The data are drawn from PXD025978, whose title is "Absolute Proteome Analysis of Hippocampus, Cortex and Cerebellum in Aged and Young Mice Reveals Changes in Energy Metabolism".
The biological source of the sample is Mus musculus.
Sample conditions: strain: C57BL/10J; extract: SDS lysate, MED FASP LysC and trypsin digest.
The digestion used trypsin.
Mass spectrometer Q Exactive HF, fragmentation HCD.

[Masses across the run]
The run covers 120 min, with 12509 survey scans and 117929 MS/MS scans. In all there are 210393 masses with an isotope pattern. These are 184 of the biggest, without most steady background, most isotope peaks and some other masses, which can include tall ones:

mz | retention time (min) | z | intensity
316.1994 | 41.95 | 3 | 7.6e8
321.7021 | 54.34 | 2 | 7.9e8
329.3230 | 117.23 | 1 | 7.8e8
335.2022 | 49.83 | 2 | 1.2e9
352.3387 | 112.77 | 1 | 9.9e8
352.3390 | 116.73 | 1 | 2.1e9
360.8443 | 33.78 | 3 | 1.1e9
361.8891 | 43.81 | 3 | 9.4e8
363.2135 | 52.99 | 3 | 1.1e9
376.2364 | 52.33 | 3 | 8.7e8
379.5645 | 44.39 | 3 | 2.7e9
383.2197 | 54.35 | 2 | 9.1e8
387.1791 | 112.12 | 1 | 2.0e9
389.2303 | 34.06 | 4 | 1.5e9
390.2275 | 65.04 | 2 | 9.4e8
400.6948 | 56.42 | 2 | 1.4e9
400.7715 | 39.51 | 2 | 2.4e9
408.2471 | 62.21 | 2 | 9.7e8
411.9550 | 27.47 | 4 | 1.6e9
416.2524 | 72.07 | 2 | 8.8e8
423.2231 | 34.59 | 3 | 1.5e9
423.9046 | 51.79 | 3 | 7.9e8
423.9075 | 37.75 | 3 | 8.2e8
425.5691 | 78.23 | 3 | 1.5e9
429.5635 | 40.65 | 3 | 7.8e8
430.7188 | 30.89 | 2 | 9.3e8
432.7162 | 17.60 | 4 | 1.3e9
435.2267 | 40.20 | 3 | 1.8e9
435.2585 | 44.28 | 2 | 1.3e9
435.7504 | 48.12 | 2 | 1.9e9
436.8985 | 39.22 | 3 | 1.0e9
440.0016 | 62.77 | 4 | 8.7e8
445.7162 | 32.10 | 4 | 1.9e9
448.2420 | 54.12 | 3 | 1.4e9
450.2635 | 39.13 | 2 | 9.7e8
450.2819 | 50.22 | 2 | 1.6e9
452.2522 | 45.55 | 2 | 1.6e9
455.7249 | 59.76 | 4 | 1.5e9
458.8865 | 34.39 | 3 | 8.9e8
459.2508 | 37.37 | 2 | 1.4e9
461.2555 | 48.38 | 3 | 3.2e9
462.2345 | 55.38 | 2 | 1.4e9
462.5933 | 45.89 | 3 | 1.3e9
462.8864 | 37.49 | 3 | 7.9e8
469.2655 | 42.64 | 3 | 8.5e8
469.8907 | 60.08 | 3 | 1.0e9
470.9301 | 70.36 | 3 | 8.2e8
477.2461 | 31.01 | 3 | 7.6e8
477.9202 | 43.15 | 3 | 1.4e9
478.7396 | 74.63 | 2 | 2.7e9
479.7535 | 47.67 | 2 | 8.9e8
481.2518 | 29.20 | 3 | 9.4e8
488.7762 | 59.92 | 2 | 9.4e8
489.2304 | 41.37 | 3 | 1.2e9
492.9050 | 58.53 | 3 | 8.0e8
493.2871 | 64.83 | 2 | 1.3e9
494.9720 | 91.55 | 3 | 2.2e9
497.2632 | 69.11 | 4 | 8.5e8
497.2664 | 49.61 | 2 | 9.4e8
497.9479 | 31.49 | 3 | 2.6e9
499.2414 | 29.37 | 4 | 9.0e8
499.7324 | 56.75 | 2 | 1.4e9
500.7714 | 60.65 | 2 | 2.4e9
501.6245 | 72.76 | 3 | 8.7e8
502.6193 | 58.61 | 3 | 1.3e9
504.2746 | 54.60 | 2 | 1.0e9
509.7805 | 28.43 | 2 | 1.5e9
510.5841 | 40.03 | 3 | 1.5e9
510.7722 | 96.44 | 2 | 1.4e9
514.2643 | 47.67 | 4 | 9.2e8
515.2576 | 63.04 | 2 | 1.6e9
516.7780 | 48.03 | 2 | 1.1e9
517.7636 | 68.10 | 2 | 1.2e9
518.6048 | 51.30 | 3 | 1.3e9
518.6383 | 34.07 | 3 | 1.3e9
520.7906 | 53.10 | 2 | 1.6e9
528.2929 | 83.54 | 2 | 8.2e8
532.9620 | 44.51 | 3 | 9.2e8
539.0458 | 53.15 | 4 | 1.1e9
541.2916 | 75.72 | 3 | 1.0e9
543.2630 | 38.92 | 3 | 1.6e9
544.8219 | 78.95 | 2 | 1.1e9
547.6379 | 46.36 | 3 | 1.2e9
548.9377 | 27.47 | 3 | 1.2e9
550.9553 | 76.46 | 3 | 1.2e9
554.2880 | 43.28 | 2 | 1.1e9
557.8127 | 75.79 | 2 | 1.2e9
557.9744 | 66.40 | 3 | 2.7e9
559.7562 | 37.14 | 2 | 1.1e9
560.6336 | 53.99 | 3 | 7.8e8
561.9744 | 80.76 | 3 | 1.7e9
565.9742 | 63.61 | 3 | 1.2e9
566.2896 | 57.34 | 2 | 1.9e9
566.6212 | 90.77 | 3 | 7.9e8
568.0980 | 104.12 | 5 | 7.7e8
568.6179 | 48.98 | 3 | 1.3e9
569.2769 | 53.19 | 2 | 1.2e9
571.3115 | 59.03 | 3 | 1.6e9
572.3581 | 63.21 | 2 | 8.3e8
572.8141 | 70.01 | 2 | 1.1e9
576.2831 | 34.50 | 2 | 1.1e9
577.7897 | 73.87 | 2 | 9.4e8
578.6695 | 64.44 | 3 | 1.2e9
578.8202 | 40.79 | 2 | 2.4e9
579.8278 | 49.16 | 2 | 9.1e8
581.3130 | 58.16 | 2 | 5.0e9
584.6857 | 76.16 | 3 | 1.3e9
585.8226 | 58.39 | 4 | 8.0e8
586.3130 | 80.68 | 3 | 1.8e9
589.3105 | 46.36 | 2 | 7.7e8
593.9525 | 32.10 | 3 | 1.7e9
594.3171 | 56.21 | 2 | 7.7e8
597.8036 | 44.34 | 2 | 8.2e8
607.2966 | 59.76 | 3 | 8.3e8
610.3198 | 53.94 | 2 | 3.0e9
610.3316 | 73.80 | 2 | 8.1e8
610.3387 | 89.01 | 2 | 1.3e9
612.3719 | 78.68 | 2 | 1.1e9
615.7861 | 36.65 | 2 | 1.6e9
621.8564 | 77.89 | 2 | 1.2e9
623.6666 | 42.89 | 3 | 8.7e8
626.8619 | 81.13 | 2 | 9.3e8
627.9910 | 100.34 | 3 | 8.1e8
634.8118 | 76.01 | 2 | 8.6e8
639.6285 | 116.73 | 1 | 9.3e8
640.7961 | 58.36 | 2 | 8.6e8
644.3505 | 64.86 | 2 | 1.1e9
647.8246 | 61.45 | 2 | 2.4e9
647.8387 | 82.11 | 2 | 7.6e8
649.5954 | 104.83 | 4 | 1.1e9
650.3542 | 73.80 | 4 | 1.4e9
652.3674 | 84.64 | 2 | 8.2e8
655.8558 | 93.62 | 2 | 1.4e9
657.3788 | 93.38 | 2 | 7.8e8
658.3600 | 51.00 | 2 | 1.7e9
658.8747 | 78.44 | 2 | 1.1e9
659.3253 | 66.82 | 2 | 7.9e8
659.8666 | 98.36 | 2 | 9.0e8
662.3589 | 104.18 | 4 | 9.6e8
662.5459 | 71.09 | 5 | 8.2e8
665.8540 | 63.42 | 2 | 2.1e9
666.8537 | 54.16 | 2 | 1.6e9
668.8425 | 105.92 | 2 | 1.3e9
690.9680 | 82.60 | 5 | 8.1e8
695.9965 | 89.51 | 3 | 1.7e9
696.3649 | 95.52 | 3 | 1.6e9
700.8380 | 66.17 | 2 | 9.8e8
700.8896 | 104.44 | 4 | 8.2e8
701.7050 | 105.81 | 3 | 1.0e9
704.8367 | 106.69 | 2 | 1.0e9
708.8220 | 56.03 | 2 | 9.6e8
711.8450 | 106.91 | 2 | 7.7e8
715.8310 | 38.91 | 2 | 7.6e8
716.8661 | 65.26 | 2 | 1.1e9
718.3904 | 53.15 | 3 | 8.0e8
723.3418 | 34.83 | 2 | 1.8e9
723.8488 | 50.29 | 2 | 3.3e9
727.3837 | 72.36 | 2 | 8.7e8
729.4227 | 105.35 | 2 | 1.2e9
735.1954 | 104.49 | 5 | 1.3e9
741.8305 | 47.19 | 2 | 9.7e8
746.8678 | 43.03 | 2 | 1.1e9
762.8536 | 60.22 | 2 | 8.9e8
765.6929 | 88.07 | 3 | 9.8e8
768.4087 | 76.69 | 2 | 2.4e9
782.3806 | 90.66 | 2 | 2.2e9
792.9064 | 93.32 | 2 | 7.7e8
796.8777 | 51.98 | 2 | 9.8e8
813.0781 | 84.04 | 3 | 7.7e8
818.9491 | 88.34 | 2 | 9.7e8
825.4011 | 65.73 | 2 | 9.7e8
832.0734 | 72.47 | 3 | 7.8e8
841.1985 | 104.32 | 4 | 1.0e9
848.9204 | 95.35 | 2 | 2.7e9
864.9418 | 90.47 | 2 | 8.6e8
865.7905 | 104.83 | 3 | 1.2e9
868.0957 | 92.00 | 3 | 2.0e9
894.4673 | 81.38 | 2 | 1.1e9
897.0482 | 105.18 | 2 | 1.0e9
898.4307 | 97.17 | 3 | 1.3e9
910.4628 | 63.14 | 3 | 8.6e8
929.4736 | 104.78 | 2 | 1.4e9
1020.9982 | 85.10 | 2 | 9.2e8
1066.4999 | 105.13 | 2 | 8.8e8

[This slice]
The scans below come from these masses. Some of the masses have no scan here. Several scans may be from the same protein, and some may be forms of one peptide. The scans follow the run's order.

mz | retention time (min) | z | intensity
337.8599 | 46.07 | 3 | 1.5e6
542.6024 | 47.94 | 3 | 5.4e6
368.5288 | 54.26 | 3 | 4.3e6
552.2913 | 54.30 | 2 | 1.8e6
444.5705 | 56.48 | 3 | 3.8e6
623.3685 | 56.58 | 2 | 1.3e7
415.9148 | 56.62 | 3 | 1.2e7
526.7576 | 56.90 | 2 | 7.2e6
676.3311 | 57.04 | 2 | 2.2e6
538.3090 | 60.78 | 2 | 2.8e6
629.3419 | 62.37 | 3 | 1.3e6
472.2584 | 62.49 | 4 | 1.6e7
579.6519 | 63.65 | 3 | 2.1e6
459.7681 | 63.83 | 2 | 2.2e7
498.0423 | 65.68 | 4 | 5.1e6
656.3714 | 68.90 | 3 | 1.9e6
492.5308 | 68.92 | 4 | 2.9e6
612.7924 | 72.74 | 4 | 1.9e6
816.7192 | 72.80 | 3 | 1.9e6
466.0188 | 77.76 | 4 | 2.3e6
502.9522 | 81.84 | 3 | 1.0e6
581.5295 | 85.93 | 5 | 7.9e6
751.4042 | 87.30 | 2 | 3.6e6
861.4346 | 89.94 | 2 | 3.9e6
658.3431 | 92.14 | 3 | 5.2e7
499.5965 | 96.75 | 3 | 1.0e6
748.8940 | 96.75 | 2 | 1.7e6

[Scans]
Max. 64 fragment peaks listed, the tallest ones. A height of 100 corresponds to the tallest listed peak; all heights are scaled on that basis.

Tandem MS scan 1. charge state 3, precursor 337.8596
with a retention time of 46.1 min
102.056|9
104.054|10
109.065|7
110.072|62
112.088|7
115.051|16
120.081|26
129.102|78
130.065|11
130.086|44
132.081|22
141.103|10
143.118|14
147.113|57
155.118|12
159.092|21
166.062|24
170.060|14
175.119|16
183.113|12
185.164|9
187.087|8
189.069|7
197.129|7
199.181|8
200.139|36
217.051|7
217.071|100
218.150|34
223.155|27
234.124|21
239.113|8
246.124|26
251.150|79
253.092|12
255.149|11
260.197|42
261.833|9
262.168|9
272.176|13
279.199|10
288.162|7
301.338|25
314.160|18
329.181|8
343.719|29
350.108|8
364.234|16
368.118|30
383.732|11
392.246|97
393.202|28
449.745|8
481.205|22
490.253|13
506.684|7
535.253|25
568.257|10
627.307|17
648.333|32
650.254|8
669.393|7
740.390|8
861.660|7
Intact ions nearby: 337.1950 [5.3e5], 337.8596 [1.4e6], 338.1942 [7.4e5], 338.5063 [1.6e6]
Rank 1: ILHLGMEAK
Estimated probability: 99%
Not ruled out: none
Peak annotations: 147.113 is y1 +K; 218.150 is y2 +A; 535.253 is y5 +GME; 648.333 is y6 +L; 393.202 is y7++ +H; 449.745 is y8++ +L; 364.234 is b3 +ILH; 129.102 is y1-H2O; 130.086 is y1-NH3; 200.139 is y2-H2O; 329.181 is y3-H2O; 199.181 is a2; 102.056 is Imm-E; 104.054 is Imm-M; 110.072 is Imm-H

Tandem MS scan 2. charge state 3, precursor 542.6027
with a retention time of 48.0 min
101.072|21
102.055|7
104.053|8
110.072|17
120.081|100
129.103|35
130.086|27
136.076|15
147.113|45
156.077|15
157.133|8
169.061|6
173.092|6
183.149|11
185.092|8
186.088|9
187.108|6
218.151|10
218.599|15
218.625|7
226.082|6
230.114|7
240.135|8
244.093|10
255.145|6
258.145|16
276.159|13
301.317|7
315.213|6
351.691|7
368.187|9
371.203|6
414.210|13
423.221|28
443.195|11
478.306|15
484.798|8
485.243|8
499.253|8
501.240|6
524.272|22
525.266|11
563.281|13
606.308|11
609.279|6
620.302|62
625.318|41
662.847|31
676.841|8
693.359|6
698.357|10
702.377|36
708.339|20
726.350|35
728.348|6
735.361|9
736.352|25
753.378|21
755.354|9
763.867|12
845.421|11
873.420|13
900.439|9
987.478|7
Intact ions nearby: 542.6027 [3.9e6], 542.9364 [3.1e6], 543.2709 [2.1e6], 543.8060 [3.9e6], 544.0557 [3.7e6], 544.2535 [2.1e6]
Rank 1: VDRNGPSFQTTFEK
Estimated probability: 99%
Not ruled out: none
Peak annotations: 147.113 is y1 +K; 276.159 is y2 +E; 423.221 is y3 +F; 524.272 is y4 +T; 625.318 is y5 +T; 753.378 is y6 +Q; 900.439 is y7 +F; 987.478 is y8 +S; 763.867 is y13++; 371.203 is b3 +VDR; 485.243 is b4 +N; 726.350 is b7 +GPS; 873.420 is b8 +F; 501.240 is b9++ +Q; 129.103 is y1-H2O; 130.086 is y1-NH3; 258.145 is y2-H2O; 735.361 is y6-H2O; 736.352 is y6-NH3; 368.187 is y6-H2O++; 755.354 is y13-NH3++; 708.339 is b7-H2O; 187.108 is a2; 698.357 is a7; 845.421 is a8; 185.092 is int(PS); 230.114 is int(QT); 101.072 is Imm-Q; 102.055 is Imm-E; 120.081 is Imm-F

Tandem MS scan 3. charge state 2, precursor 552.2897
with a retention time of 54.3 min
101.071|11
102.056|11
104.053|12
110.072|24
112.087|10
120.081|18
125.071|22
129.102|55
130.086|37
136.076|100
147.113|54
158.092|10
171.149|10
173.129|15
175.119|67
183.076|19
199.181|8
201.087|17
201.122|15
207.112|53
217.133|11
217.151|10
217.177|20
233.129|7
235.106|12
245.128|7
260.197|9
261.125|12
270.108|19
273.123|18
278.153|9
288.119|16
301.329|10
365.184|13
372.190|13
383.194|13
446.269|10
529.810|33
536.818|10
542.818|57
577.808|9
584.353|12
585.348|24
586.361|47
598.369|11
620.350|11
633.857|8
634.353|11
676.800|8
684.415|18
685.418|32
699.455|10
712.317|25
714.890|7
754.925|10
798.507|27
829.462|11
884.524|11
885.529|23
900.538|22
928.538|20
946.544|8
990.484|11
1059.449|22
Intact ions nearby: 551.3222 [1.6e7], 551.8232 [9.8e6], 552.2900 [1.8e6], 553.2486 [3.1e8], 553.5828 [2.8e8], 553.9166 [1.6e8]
Rank 1: ISLDYHDIK
Estimated probability: 99%
Not ruled out: none
Peak annotations: 147.113 is y1 +K; 260.197 is y2 +I; 990.484 is y8; 201.122 is b2 +IS; 365.184 is b6++; 129.102 is y1-H2O; 130.086 is y1-NH3; 173.129 is a2; 110.072 is Imm-H; 136.076 is Imm-Y

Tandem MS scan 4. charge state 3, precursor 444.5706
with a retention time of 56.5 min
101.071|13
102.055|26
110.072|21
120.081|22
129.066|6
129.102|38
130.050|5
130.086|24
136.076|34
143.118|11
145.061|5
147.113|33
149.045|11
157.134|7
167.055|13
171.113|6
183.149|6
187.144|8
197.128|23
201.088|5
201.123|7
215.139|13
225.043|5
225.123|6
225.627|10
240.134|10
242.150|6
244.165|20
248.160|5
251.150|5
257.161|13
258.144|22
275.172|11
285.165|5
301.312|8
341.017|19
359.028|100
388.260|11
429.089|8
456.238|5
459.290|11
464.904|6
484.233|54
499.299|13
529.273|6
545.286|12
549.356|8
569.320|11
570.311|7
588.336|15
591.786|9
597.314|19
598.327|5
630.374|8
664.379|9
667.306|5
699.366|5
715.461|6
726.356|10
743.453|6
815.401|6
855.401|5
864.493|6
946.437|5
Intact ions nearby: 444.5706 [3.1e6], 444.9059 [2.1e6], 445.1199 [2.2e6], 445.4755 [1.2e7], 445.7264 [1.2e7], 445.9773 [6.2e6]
Rank 1: ELCRIEEALQK
Estimated probability: 99%
Not ruled out: none
Peak annotations: 147.113 is y1 +K; 275.172 is y2 +Q; 388.260 is y3 +L; 459.290 is y4 +A; 588.336 is y5 +E; 545.286 is y9++; 529.273 is b9++; 129.102 is y1-H2O; 130.086 is y1-NH3; 257.161 is y2-H2O; 258.144 is y2-NH3; 699.366 is y6-H2O; 225.123 is b2-H2O; 484.233 is b4-H2O; 597.314 is b5-H2O; 726.356 is b6-H2O; 855.401 is b7-H2O; 102.055 is a1; 215.139 is a2; 101.071 is Imm-Q

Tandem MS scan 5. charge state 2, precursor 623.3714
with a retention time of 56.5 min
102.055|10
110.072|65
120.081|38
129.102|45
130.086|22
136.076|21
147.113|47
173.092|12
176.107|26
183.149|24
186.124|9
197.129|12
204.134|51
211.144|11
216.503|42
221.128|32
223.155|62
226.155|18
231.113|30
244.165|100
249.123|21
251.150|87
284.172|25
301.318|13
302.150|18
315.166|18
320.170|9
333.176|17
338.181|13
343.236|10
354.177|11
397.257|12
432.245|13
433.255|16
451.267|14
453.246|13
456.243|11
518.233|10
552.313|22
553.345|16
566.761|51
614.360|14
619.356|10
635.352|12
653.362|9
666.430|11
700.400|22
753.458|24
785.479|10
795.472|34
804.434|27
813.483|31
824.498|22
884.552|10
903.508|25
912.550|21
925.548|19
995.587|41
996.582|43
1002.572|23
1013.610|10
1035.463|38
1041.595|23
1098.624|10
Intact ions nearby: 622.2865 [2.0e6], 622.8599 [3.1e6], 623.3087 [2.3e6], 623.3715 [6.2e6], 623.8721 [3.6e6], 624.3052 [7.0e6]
Rank 1: HLSLPAGQVVPK
Estimated probability: 99%
Not ruled out: none
Peak annotations: 147.113 is y1 +K; 244.165 is y2 +P; 343.236 is y3 +V; 795.472 is y8; 995.587 is y10 +SL; 251.150 is b2 +HL; 338.181 is b3 +S; 451.267 is b4 +L; 619.356 is b6 +PA; 804.434 is b8 +GQ; 903.508 is b9 +V; 1002.572 is b10 +V; 129.102 is y1-H2O; 130.086 is y1-NH3; 226.155 is y2-H2O; 320.170 is b3-H2O; 433.255 is b4-H2O; 223.155 is a2; 614.360 is precursor-H2O++; 354.177 is int(PAGQ); 453.246 is int(PAGQV); 552.313 is int(PAGQVV); 110.072 is Imm-H; 996.582 is y10 iso1

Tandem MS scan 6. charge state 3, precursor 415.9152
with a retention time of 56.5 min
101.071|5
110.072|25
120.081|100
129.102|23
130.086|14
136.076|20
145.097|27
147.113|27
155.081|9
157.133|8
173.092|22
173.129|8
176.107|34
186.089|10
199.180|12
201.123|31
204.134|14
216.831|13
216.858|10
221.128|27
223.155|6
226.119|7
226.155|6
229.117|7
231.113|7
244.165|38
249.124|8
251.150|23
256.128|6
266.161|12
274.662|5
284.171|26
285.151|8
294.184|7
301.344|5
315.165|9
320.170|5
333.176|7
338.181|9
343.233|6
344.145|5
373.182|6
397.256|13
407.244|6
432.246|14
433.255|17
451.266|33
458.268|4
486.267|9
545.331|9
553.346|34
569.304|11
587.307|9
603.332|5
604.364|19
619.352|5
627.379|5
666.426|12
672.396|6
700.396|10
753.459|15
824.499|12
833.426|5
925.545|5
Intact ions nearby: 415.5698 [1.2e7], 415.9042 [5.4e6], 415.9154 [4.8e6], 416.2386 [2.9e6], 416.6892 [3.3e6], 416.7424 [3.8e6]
Same neutral mass as scan 5, in a different charge state and at about the same time. Recurring here: that scan's b2, b3, b4, b6, y1, y2 and y3.
Rank 1: HLSLPAGQVVPK
Estimated probability: 99%
Not ruled out: none
Peak annotations: 147.113 is y1 +K; 244.165 is y2 +P; 343.233 is y3 +V; 627.379 is y6 +GQV; 251.150 is b2 +HL; 338.181 is b3 +S; 451.266 is b4 +L; 274.662 is b5++ +P; 619.352 is b6 +A; 129.102 is y1-H2O; 130.086 is y1-NH3; 226.155 is y2-H2O; 320.170 is b3-H2O; 433.255 is b4-H2O; 223.155 is a2; 226.119 is int(PAG); 101.071 is Imm-Q; 110.072 is Imm-H
Likely also present: FTATASLGVIHK, charge 3, m/z 415.57; its peaks: 249.124 is b2; 284.171 is y2; 397.256 is y3; 553.346 is y5; 666.426 is y6; 753.459 is y7; 824.499 is y8; 925.545 is y9

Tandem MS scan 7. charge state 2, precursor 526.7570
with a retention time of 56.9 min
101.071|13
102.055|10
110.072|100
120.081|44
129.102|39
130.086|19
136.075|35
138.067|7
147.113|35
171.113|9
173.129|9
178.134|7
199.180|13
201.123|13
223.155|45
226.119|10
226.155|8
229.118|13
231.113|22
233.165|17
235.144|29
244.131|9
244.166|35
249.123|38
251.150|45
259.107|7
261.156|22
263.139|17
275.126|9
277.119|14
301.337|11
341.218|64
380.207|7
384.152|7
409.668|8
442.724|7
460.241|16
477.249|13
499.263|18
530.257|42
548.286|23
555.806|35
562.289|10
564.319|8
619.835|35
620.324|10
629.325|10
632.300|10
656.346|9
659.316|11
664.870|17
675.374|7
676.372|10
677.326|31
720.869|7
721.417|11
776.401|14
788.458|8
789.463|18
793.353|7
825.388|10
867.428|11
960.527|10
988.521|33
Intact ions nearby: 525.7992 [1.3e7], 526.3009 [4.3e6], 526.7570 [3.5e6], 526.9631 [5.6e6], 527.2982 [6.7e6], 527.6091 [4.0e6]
Rank 1: EFVEACLNK
Estimated probability: 95%
Not ruled out: none
Peak annotations: 147.113 is y1 +K; 261.156 is y2 +N; 477.249 is y4 +CL; 548.286 is y5 +A; 677.326 is y6 +E; 776.401 is y7 +V; 277.119 is b2 +EF; 129.102 is y1-H2O; 130.086 is y1-NH3; 244.131 is y2-NH3; 659.316 is y6-H2O; 259.107 is b2-H2O; 102.055 is a1; 249.123 is a2; 120.081 is Imm-F

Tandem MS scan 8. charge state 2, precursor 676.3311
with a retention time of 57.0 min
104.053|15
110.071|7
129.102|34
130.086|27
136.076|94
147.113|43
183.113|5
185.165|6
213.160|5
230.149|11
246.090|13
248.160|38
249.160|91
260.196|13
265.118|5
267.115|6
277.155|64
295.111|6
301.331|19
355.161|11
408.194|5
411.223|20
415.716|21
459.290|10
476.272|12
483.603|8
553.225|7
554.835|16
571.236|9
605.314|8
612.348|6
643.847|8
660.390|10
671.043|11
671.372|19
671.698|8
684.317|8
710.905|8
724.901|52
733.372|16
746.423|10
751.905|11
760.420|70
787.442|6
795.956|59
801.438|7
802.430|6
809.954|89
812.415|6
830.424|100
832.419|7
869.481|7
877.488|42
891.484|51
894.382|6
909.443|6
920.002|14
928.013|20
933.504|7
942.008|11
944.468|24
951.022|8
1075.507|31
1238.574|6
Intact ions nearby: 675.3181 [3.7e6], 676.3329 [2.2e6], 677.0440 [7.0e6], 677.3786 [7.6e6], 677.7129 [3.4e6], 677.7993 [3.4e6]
Rank 1: LYMNPGAESELK
Estimated probability: 99%
Not ruled out: none
Peak annotations: 147.113 is y1 +K; 260.196 is y2 +L; 476.272 is y4 +SE; 605.314 is y5 +E; 733.372 is y7 +GA; 830.424 is y8 +P; 415.716 is y8++; 944.468 is y9 +N; 1075.507 is y10 +M; 1238.574 is y11 +Y; 277.155 is b2 +LY; 408.194 is b3 +M; 129.102 is y1-H2O; 130.086 is y1-NH3; 812.415 is y8-H2O; 249.160 is a2; 246.090 is int(MN); 267.115 is int(YM-CO); 295.111 is int(YM); 355.161 is int(PGAE); 571.236 is int(PGAESE); 104.053 is Imm-M; 136.076 is Imm-Y

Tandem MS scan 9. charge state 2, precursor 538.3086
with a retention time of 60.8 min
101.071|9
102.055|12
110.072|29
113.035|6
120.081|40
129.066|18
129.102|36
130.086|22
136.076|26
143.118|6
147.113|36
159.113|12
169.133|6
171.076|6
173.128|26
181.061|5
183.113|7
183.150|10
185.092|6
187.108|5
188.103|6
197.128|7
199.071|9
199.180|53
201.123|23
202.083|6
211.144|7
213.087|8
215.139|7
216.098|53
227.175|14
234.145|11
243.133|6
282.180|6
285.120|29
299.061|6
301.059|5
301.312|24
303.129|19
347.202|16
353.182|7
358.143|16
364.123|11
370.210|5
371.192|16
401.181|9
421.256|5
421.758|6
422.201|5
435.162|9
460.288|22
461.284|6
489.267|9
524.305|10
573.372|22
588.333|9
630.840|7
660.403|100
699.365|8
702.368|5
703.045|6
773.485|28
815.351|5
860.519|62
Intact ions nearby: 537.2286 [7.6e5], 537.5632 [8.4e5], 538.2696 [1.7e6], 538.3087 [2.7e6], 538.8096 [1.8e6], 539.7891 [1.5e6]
Rank 1: TNSLSLIRTA
Estimated probability: 99%
Not ruled out: none
Peak annotations: 347.202 is y3 +RTA; 460.288 is y4 +I; 573.372 is y5 +L; 660.403 is y6 +S; 773.485 is y7 +L; 860.519 is y8 +S; 216.098 is b2 +TN; 303.129 is b3 +S; 421.758 is y8-H2O++; 199.071 is b2-NH3; 285.120 is b3-H2O; 188.103 is a2

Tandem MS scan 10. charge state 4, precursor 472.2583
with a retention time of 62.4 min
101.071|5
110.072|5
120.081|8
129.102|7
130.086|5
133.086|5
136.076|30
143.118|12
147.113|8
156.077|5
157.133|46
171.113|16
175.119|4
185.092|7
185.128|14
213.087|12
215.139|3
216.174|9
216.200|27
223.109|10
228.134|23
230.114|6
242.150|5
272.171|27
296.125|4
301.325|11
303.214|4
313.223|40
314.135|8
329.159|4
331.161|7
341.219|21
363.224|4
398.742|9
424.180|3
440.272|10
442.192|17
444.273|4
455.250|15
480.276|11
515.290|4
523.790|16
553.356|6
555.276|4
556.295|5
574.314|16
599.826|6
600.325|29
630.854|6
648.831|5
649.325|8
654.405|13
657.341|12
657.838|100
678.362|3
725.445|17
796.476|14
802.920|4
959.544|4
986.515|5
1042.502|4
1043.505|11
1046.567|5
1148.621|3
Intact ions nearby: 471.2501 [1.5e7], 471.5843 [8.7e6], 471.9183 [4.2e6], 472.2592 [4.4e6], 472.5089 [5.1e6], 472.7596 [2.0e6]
Rank 1: ALPDTQITSYAATLHRK
Estimated probability: 99%
Not ruled out: none
Peak annotations: 147.113 is y1 +K; 303.214 is y2 +R; 440.272 is y3 +H; 553.356 is y4 +L; 654.405 is y5 +T; 725.445 is y6 +A; 363.224 is y6++; 796.476 is y7 +A; 398.742 is y7++; 959.544 is y8 +Y; 480.276 is y8++; 1046.567 is y9 +S; 523.790 is y9++; 574.314 is y10++ +T; 630.854 is y11++ +I; 802.920 is y14++ +DTQ; 185.128 is b2 +AL; 129.102 is y1-H2O; 130.086 is y1-NH3; 157.133 is a2; 296.125 is int(PDT-H2O); 314.135 is int(PDT); 442.192 is int(PDTQ); 555.276 is int(PDTQI); 101.071 is Imm-Q; 110.072 is Imm-H; 136.076 is Imm-Y

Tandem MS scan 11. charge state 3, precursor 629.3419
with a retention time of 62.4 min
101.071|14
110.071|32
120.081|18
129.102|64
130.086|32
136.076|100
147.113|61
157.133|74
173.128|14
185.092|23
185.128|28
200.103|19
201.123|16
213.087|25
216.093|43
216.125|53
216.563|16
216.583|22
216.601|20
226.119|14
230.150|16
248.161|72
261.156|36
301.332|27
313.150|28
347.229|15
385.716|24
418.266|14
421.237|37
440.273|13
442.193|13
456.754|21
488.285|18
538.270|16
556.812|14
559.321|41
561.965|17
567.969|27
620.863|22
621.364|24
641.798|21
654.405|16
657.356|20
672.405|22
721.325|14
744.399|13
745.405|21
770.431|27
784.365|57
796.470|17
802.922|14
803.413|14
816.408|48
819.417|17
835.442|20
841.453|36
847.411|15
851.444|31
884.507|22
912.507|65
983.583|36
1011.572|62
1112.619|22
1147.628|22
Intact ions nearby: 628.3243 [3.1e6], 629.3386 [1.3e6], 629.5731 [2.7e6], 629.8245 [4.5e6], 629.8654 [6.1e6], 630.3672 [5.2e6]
The same neutral mass as scan 10, in a different charge state and at about the same time. Shared peaks include that scan's b2, y1, y3, y5, y7 and y14++.
Rank 1: ALPDTQITSYAATLHRK
Estimated probability: 99%
Not ruled out: none
Peak annotations: 147.113 is y1 +K; 440.273 is y3 +HR; 654.405 is y5 +TL; 796.470 is y7 +AA; 1147.628 is y10 +TSY; 745.405 is y13++ +TQI; 802.922 is y14++ +D; 851.444 is y15++ +P; 567.969 is y15+++; 185.128 is b2 +AL; 129.102 is y1-H2O; 130.086 is y1-NH3; 157.133 is a2; 442.193 is int(PDTQ); 101.071 is Imm-Q; 110.071 is Imm-H; 136.076 is Imm-Y
Likely also present: VTARTGASCPSGGHVADIYLANINK, charge 4, m/z 629.57; its peaks: 201.123 is b2; 261.156 is y2; 488.285 is y4; 559.321 is y5; 672.405 is y6; 744.399 is b8; 847.411 is b9

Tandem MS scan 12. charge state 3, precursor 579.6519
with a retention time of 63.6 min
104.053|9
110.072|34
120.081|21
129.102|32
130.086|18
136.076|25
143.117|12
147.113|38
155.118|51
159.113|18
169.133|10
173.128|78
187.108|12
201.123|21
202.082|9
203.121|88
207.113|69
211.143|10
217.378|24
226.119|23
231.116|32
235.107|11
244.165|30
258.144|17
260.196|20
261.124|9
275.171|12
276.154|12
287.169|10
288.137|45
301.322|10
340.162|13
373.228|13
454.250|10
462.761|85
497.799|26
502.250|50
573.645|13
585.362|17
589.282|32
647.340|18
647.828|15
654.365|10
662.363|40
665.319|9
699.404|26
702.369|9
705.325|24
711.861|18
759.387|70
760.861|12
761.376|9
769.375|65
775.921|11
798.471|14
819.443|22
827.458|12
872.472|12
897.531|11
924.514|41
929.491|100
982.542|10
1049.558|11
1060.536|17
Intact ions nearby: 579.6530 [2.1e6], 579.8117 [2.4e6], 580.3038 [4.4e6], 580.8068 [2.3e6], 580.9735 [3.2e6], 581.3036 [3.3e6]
Rank 1: VSGGLPLMHVRISDQK
Estimated probability: 90%
Not ruled out: none
Peak annotations: 147.113 is y1 +K; 275.171 is y2 +Q; 982.542 is y8; 662.363 is y11++ +PLM; 775.921 is y14++ +GGL; 819.443 is y15++ +S; 187.108 is b2 +VS; 129.102 is y1-H2O; 130.086 is y1-NH3; 258.144 is y2-NH3; 226.119 is b3-H2O; 159.113 is a2; 573.645 is precursor-H2O+++; 104.053 is Imm-M; 110.072 is Imm-H
Likely also present: VMGLGLSPEEK, charge 2, m/z 580.31; its peaks: 231.116 is b2; 276.154 is y2; 288.137 is b3; 502.250 is y4; 589.282 is y5; 702.369 is y6; 759.387 is y7; 872.472 is y8; 929.491 is y9; 1060.536 is y10

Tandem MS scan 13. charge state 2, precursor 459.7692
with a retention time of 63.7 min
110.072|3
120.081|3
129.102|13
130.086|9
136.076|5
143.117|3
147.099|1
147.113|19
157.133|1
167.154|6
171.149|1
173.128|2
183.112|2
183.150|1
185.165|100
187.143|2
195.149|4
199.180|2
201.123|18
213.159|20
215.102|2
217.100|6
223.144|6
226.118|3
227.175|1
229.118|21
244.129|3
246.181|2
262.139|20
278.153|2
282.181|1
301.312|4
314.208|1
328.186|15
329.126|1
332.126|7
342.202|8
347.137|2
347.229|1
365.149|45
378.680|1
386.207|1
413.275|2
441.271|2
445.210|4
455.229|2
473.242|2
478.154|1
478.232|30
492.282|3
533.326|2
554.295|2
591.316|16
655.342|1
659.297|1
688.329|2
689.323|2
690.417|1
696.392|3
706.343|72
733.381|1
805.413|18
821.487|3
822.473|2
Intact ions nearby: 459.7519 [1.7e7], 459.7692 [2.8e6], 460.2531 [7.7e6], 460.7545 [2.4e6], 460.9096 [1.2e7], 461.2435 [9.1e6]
Rank 1: EVVVTLMK
Estimated probability: 65%
Not ruled out: something unlisted, probability 35%
Peak annotations: 147.113 is y1 +K; 278.153 is y2 +M; 492.282 is y4 +TL; 690.417 is y6 +VV; 229.118 is b2 +EV; 328.186 is b3 +V; 129.102 is y1-H2O; 130.086 is y1-NH3; 201.123 is a2
Likely also present: LVDIICDK, charge 2, m/z 459.75; its peaks: 213.159 is b2; 262.139 is y2; 365.149 is y3; 441.271 is b4; 478.232 is y4; 591.316 is y5; 706.343 is y6; 805.413 is y7

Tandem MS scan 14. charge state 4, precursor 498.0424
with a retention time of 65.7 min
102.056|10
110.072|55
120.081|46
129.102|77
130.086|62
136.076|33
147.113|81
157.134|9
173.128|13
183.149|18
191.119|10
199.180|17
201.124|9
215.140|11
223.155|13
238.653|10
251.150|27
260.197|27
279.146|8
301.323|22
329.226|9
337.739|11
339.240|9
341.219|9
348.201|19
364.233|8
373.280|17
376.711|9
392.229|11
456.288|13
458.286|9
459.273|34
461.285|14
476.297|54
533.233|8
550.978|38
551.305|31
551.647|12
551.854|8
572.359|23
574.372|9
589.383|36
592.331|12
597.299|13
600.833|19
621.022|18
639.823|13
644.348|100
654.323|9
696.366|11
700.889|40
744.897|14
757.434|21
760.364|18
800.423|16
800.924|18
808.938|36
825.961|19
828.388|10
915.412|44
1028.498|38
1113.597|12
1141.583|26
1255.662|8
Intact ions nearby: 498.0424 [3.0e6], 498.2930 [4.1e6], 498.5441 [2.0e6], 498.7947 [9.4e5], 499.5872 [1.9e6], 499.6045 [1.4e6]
Rank 1: KPIHLISSSDRPGLDLLK
Estimated probability: 99%
Not ruled out: none
Peak annotations: 147.113 is y1 +K; 260.197 is y2 +L; 373.280 is y3 +L; 456.288 is y8++; 600.833 is y11++ +SSD; 644.348 is y12++ +S; 700.889 is y13++ +I; 757.434 is y14++ +L; 825.961 is y15++ +H; 550.978 is y15+++; 621.022 is y17+++ +PI; 339.240 is b3 +KPI; 476.297 is b4 +H; 238.653 is b4++; 589.383 is b5 +L; 808.938 is b15++; 129.102 is y1-H2O; 130.086 is y1-NH3; 458.286 is b4-H2O; 459.273 is b4-NH3; 572.359 is b5-NH3; 800.423 is b15-NH3++; 173.128 is int(IS-CO); 201.124 is int(IS); 223.155 is int(IH-CO); 251.150 is int(IH); 348.201 is int(PIH); 364.233 is int(IHL); 461.285 is int(PIHL); 574.372 is int(PIHLI); 110.072 is Imm-H; 800.924 is b15-NH3++ iso1

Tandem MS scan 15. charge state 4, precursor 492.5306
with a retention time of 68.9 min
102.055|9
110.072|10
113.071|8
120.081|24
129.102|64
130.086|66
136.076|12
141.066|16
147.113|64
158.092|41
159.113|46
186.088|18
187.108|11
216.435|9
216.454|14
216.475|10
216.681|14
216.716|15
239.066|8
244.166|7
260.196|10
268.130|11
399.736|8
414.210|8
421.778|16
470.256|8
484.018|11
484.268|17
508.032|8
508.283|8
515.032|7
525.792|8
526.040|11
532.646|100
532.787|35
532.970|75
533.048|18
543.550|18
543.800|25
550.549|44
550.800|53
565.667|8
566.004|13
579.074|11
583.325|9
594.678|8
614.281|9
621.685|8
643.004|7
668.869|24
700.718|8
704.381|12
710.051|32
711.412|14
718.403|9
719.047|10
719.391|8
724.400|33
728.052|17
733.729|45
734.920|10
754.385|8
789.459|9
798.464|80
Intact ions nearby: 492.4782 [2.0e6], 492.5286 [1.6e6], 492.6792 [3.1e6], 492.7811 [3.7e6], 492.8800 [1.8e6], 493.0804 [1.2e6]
Rank 1: NASVPNLRGSEERLLALK
Estimated probability: 90%
Not ruled out: none
Peak annotations: 147.113 is y1 +K; 260.196 is y2 +L; 421.778 is y7++; 798.464 is y14++; 532.646 is y14+++; 565.667 is y15+++ +V; 594.678 is y16+++ +S; 186.088 is b2 +NA; 129.102 is y1-H2O; 130.086 is y1-NH3; 789.459 is y14-H2O++; 158.092 is a2; 102.055 is Imm-E; 566.004 is y15+++ iso1

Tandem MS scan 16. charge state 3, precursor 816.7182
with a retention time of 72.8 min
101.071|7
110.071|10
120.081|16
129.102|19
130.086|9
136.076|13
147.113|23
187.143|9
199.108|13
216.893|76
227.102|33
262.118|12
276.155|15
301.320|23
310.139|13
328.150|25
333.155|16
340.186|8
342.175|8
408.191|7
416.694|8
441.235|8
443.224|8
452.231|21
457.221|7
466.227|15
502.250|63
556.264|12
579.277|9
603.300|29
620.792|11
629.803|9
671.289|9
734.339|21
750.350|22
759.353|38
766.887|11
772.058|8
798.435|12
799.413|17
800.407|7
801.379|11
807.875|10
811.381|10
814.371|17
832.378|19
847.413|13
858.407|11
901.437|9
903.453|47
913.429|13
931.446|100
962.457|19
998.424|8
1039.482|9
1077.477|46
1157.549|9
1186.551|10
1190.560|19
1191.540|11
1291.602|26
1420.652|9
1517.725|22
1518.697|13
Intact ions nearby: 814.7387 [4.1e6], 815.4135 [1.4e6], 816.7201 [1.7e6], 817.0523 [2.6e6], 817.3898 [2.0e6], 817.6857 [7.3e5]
Rank 1: KRDEESSVPETIDDLMTPEEK
Estimated probability: 99%
Not ruled out: none
Peak annotations: 147.113 is y1 +K; 276.155 is y2 +E; 502.250 is y4 +PE; 603.300 is y5 +T; 734.339 is y6 +M; 847.413 is y7 +L; 962.457 is y8 +D; 1077.477 is y9 +D; 1190.560 is y10 +I; 1291.602 is y11 +T; 1420.652 is y12 +E; 1517.725 is y13 +P; 759.353 is y13++; 832.378 is b7; 416.694 is b7++; 931.446 is b8 +V; 466.227 is b8++; 1157.549 is b10 +PE; 579.277 is b10++; 629.803 is b11++ +T; 801.379 is b14++ +IDD; 129.102 is y1-H2O; 130.086 is y1-NH3; 750.350 is y13-H2O++; 814.371 is b7-H2O; 913.429 is b8-H2O; 457.221 is b8-H2O++; 620.792 is b11-H2O++; 903.453 is a8; 199.108 is int(TP); 227.102 is int(PE); 310.139 is int(PET-H2O); 328.150 is int(PET); 441.235 is int(PETI); 556.264 is int(PETID); 671.289 is int(PETIDD)

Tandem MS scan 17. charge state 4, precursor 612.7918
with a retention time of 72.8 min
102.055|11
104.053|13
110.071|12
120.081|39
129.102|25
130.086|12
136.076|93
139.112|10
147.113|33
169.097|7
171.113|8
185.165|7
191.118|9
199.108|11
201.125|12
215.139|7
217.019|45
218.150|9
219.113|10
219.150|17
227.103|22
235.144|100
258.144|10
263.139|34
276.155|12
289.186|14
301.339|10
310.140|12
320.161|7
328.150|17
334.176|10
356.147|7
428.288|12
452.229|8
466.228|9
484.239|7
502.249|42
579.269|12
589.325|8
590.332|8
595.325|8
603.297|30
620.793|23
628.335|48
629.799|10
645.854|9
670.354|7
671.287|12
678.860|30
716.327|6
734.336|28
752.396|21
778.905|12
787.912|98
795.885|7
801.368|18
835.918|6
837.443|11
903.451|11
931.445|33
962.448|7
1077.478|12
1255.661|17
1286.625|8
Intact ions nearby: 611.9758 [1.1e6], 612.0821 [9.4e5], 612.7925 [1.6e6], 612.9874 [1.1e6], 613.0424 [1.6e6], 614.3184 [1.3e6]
The same neutral mass as scan 16, at another charge and at about the same time. Shared peaks include that scan's b14++, y1, y2, y4, y5, y6, y8 and y9.
Rank 1: KRDEESSVPETIDDLMTPEEK
Estimated probability: 99%
Not ruled out: none
Peak annotations: 147.113 is y1 +K; 276.155 is y2 +E; 502.249 is y4 +PE; 603.297 is y5 +T; 734.336 is y6 +M; 962.448 is y8 +DL; 1077.478 is y9 +D; 931.445 is b8; 466.228 is b8++; 579.269 is b10++ +PE; 629.799 is b11++ +T; 801.368 is b14++ +IDD; 129.102 is y1-H2O; 130.086 is y1-NH3; 258.144 is y2-H2O; 484.239 is y4-H2O; 716.327 is y6-H2O; 620.793 is b11-H2O++; 903.451 is a8; 310.140 is int(PET-H2O); 328.150 is int(PET); 356.147 is int(PEE); 671.287 is int(PETIDD); 102.055 is Imm-E; 104.053 is Imm-M

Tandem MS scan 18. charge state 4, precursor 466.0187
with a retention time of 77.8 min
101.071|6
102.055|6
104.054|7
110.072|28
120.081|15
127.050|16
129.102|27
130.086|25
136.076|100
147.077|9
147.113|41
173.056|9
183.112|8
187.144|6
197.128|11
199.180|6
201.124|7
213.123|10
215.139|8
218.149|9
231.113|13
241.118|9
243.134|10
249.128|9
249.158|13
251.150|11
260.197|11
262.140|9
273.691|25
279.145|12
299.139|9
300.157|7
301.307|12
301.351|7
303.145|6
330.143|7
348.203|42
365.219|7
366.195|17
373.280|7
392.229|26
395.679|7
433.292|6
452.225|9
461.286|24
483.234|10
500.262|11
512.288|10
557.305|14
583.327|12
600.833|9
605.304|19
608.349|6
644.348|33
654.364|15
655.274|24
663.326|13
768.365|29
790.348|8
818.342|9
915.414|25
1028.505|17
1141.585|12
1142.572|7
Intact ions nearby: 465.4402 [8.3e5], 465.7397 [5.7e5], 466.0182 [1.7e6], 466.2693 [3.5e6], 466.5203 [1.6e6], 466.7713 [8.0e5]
Compared with scan 14, the neutral mass is about 128.09 Da lighter. Shared peaks include scan 14's y1, y2, y3, y11++ and y12++. Shifted by that mass: scan 14's b4 to 348.203 (b3 here), b5 to 461.286 (b4 here).
Rank 1: PIHLISSSDRPGLDLLK
Estimated probability: 90%
Not ruled out: none
Peak annotations: 147.113 is y1 +K; 260.197 is y2 +L; 373.280 is y3 +L; 187.144 is y3++; 600.833 is y11++; 644.348 is y12++ +S; 348.203 is b3 +PIH; 461.286 is b4 +L; 129.102 is y1-H2O; 130.086 is y1-NH3; 433.292 is a4; 110.072 is Imm-H

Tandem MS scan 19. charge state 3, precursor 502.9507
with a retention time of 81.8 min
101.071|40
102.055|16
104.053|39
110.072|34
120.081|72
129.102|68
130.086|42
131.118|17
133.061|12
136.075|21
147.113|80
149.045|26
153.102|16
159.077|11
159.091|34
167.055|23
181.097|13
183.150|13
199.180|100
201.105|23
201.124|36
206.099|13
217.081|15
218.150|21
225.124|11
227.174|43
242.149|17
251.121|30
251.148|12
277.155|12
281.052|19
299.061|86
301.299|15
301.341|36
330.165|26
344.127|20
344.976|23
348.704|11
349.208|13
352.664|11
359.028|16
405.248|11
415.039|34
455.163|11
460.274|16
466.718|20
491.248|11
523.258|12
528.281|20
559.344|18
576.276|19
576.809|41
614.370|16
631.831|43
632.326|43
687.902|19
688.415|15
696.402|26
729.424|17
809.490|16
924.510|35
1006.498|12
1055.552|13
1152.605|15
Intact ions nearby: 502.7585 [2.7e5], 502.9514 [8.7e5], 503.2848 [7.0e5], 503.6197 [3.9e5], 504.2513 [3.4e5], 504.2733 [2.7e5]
Rank 1: ILQPMDIHVELAK
Estimated probability: 99%
Not ruled out: none
Peak annotations: 147.113 is y1 +K; 218.150 is y2 +A; 460.274 is y4 +EL; 559.344 is y5 +V; 696.402 is y6 +H; 348.704 is y6++; 809.490 is y7 +I; 405.248 is y7++; 924.510 is y8 +D; 1055.552 is y9 +M; 528.281 is y9++; 1152.605 is y10 +P; 576.809 is y10++; 227.174 is b2 +IL; 129.102 is y1-H2O; 130.086 is y1-NH3; 201.124 is y2-NH3; 631.831 is y11-H2O++; 632.326 is y11-NH3++; 199.180 is a2; 242.149 is int(LQ); 251.148 is int(IH); 344.127 is int(PMD); 101.071 is Imm-Q; 102.055 is Imm-E; 104.053 is Imm-M; 110.072 is Imm-H

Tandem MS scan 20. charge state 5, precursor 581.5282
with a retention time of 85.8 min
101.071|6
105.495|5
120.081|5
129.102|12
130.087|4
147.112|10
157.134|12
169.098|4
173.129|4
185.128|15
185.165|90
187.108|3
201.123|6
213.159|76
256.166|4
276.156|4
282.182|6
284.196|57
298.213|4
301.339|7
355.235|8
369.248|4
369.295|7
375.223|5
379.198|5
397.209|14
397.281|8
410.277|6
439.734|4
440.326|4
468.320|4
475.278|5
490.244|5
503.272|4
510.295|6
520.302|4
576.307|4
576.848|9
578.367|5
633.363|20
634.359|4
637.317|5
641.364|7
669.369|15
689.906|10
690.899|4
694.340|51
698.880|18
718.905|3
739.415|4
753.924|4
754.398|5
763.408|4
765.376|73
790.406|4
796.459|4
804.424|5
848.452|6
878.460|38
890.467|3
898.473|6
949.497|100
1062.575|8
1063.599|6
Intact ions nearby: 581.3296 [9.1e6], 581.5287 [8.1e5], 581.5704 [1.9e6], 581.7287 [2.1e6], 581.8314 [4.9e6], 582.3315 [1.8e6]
Rank 1: KPALPALSRTTELQDELSHLRSQIAK as its M+1 isotope
Estimated probability: 90%
Not ruled out: none
Peak annotations: 147.112 is y1 +K; 520.302 is y9++; 576.848 is y10++ +L; 641.364 is y11++ +E; 698.880 is y12++ +D; 410.277 is b4; 578.367 is b6 +PA; 633.363 is b12++; 689.906 is b13++ +L; 753.924 is b14++ +Q; 129.102 is y1-H2O; 130.087 is y1-NH3; 201.123 is y2-NH3; 754.398 is y13-NH3++; 101.071 is Imm-Q

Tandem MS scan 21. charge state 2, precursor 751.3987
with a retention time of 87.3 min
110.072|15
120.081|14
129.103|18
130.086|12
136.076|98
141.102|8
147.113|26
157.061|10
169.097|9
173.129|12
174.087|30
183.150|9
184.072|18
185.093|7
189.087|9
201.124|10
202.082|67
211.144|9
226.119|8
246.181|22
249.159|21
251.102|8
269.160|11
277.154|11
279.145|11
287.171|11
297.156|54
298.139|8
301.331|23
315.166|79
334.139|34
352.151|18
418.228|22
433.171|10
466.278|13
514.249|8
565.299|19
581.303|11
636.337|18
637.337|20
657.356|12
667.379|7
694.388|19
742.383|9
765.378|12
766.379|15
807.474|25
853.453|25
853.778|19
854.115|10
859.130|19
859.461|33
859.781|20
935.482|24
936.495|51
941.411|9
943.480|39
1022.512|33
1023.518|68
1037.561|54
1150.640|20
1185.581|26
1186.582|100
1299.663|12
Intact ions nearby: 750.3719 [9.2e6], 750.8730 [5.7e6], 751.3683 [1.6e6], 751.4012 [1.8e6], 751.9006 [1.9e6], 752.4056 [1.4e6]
Rank 1: TSYLTELIDRYK
Estimated probability: 99%
Not ruled out: none
Peak annotations: 147.113 is y1 +K; 466.278 is y3 +RY; 581.303 is y4 +D; 694.388 is y5 +I; 807.474 is y6 +L; 1037.561 is y8 +TE; 1150.640 is y9 +L; 657.356 is y10++ +Y; 189.087 is b2 +TS; 352.151 is b3 +Y; 129.103 is y1-H2O; 130.086 is y1-NH3; 334.139 is b3-H2O; 742.383 is precursor-H2O++; 136.076 is Imm-Y
Likely also present: NSIYSGLEAFGDVK, charge 2, m/z 750.37; its peaks: 202.082 is b2; 246.181 is y2; 315.166 is b3; 418.228 is y4; 565.299 is y5; 636.337 is y6; 765.378 is y7; 935.482 is y9; 1022.512 is y10; 1185.581 is y11

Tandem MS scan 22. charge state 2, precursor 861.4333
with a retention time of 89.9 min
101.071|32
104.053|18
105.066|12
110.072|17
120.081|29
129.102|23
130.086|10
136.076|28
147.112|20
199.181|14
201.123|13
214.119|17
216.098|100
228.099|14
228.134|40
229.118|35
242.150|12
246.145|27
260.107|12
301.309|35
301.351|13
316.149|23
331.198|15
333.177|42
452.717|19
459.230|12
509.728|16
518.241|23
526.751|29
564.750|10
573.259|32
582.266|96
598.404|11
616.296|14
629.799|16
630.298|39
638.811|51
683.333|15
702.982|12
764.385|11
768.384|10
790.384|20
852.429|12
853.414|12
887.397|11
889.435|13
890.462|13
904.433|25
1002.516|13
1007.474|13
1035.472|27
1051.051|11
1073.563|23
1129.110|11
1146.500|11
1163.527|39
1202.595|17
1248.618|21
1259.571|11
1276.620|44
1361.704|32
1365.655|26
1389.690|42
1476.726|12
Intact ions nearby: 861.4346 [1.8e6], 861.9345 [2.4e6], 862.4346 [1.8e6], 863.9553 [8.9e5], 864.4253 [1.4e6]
Rank 1: QSRSPSFNMQLISQV
Estimated probability: 99%
Not ruled out: none
Peak annotations: 246.145 is y2 +QV; 333.177 is y3 +S; 216.098 is b2 +QS; 459.230 is b4 +RS; 790.384 is b7 +PSF; 904.433 is b8 +N; 452.717 is b8++; 1035.472 is b9 +M; 518.241 is b9++; 1163.527 is b10 +Q; 582.266 is b10++; 1276.620 is b11 +L; 638.811 is b11++; 1389.690 is b12 +I; 1476.726 is b13 +S; 228.134 is y2-H2O; 229.118 is y2-NH3; 316.149 is y3-NH3; 887.397 is b8-NH3; 509.728 is b9-NH3++; 1146.500 is b10-NH3; 573.259 is b10-H2O++; 1259.571 is b11-NH3; 629.799 is b11-H2O++; 630.298 is b11-NH3++; 101.071 is a1; 1007.474 is a9; 1248.618 is a11; 1361.704 is a12; 852.429 is precursor-H2O++; 201.123 is int(IS); 242.150 is int(QL); 260.107 is int(MQ); 104.053 is Imm-M; 120.081 is Imm-F

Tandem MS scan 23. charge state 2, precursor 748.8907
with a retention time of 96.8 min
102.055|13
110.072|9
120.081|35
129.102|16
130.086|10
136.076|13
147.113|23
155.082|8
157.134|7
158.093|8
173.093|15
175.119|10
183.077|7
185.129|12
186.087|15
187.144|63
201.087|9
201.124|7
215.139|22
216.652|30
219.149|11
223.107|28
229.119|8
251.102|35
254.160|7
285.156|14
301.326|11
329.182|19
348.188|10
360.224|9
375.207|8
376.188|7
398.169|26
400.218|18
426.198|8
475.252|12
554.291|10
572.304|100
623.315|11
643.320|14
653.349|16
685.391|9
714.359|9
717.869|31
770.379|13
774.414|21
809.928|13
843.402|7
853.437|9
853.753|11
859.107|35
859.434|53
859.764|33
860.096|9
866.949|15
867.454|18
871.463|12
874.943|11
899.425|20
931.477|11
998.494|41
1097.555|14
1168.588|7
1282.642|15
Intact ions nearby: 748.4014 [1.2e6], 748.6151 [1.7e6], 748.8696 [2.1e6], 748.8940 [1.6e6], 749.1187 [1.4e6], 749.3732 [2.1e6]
Rank 1: TINAVVEFFQSNK
Estimated probability: 99%
Not ruled out: none
Peak annotations: 147.113 is y1 +K; 348.188 is y3 +SN; 623.315 is y5 +FQ; 770.379 is y6 +F; 899.425 is y7 +E; 998.494 is y8 +V; 1097.555 is y9 +V; 1168.588 is y10 +A; 1282.642 is y11 +N; 215.139 is b2 +TI; 329.182 is b3 +N; 400.218 is b4 +A; 129.102 is y1-H2O; 130.086 is y1-NH3; 187.144 is a2; 285.156 is int(NAV); 376.188 is int(VEF); 475.252 is int(VVEF); 102.055 is Imm-E; 120.081 is Imm-F

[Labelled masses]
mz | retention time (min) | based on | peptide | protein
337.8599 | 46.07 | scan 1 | ILHLGMEAK | Vps13c
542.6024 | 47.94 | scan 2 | VDRNGPSFQTTFEK | Vps13c
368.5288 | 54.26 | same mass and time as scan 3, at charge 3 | ISLDYHDIK | Vps13c
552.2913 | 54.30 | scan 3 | ISLDYHDIK | Vps13c
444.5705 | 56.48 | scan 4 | ELCRIEEALQK | Vps13c
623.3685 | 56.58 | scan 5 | HLSLPAGQVVPK | Hycc2
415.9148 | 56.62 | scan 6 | HLSLPAGQVVPK | Hycc2
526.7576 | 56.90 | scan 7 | EFVEACLNK | Stk24 (or a close relative)
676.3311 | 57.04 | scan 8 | LYMNPGAESELK | Vps13c
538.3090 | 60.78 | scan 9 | TNSLSLIRTA | Hycc2
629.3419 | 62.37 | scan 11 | ALPDTQITSYAATLHRK | Hycc2
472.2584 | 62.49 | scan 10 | ALPDTQITSYAATLHRK | Hycc2
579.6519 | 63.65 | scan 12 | VSGGLPLMHVRISDQK | Vps13c
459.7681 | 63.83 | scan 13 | EVVVTLMK (uncertain) | Vps13c, if the peptide is right
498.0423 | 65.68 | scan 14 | KPIHLISSSDRPGLDLLK | Vps13c
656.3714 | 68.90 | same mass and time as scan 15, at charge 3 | NASVPNLRGSEERLLALK | Mtfr1l
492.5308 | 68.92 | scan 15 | NASVPNLRGSEERLLALK | Mtfr1l
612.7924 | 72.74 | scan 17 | KRDEESSVPETIDDLMTPEEK | Vps13c
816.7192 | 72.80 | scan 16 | KRDEESSVPETIDDLMTPEEK | Vps13c
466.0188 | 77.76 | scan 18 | PIHLISSSDRPGLDLLK | Vps13c
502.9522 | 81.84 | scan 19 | ILQPMDIHVELAK | Vps13c
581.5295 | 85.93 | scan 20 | KPALPALSRTTELQDELSHLRSQIAK as its M+1 isotope | Mtfr1l
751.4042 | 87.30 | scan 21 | TSYLTELIDRYK | Stk24
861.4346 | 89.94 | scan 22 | QSRSPSFNMQLISQV | Hycc2
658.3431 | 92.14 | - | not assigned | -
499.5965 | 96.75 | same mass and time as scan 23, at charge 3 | TINAVVEFFQSNK | Vps13c
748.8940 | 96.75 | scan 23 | TINAVVEFFQSNK | Vps13c

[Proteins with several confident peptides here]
- Scans 1, 2, 3, 4, 8, 12, 14, 16, 17, 18, 19 and 23: 11 peptides of Intermembrane lipid transfer protein VPS13C (Vps13c, Q8BX70). These scans cover residues 114-124, 305-316, 484-504, 639-651, 779-791, 805-820, 961-969, 974-991, 997-1010 and 1452-1460 of its 3748 residues. Scan 13 may belong here too.
- Scans 5, 6, 9, 10, 11 and 22: 4 peptides of Hyccin 2 (Hycc2, Q8C729). These scans cover residues 18-34, 428-449 and 516-530 of its 530 residues.
- Scans 7 and 21: 2 peptides of Serine/threonine-protein kinase 24 (Stk24, Q99KH8). These scans cover residues 249-257 and 281-292 of its 431 residues. 1 of the peptides could also come from a close relative.
- Scans 15 and 20: 2 peptides of Mitochondrial fission regulator 1-like (Mtfr1l, Q9CWE0). These scans cover residues 98-141 of its 289 residues.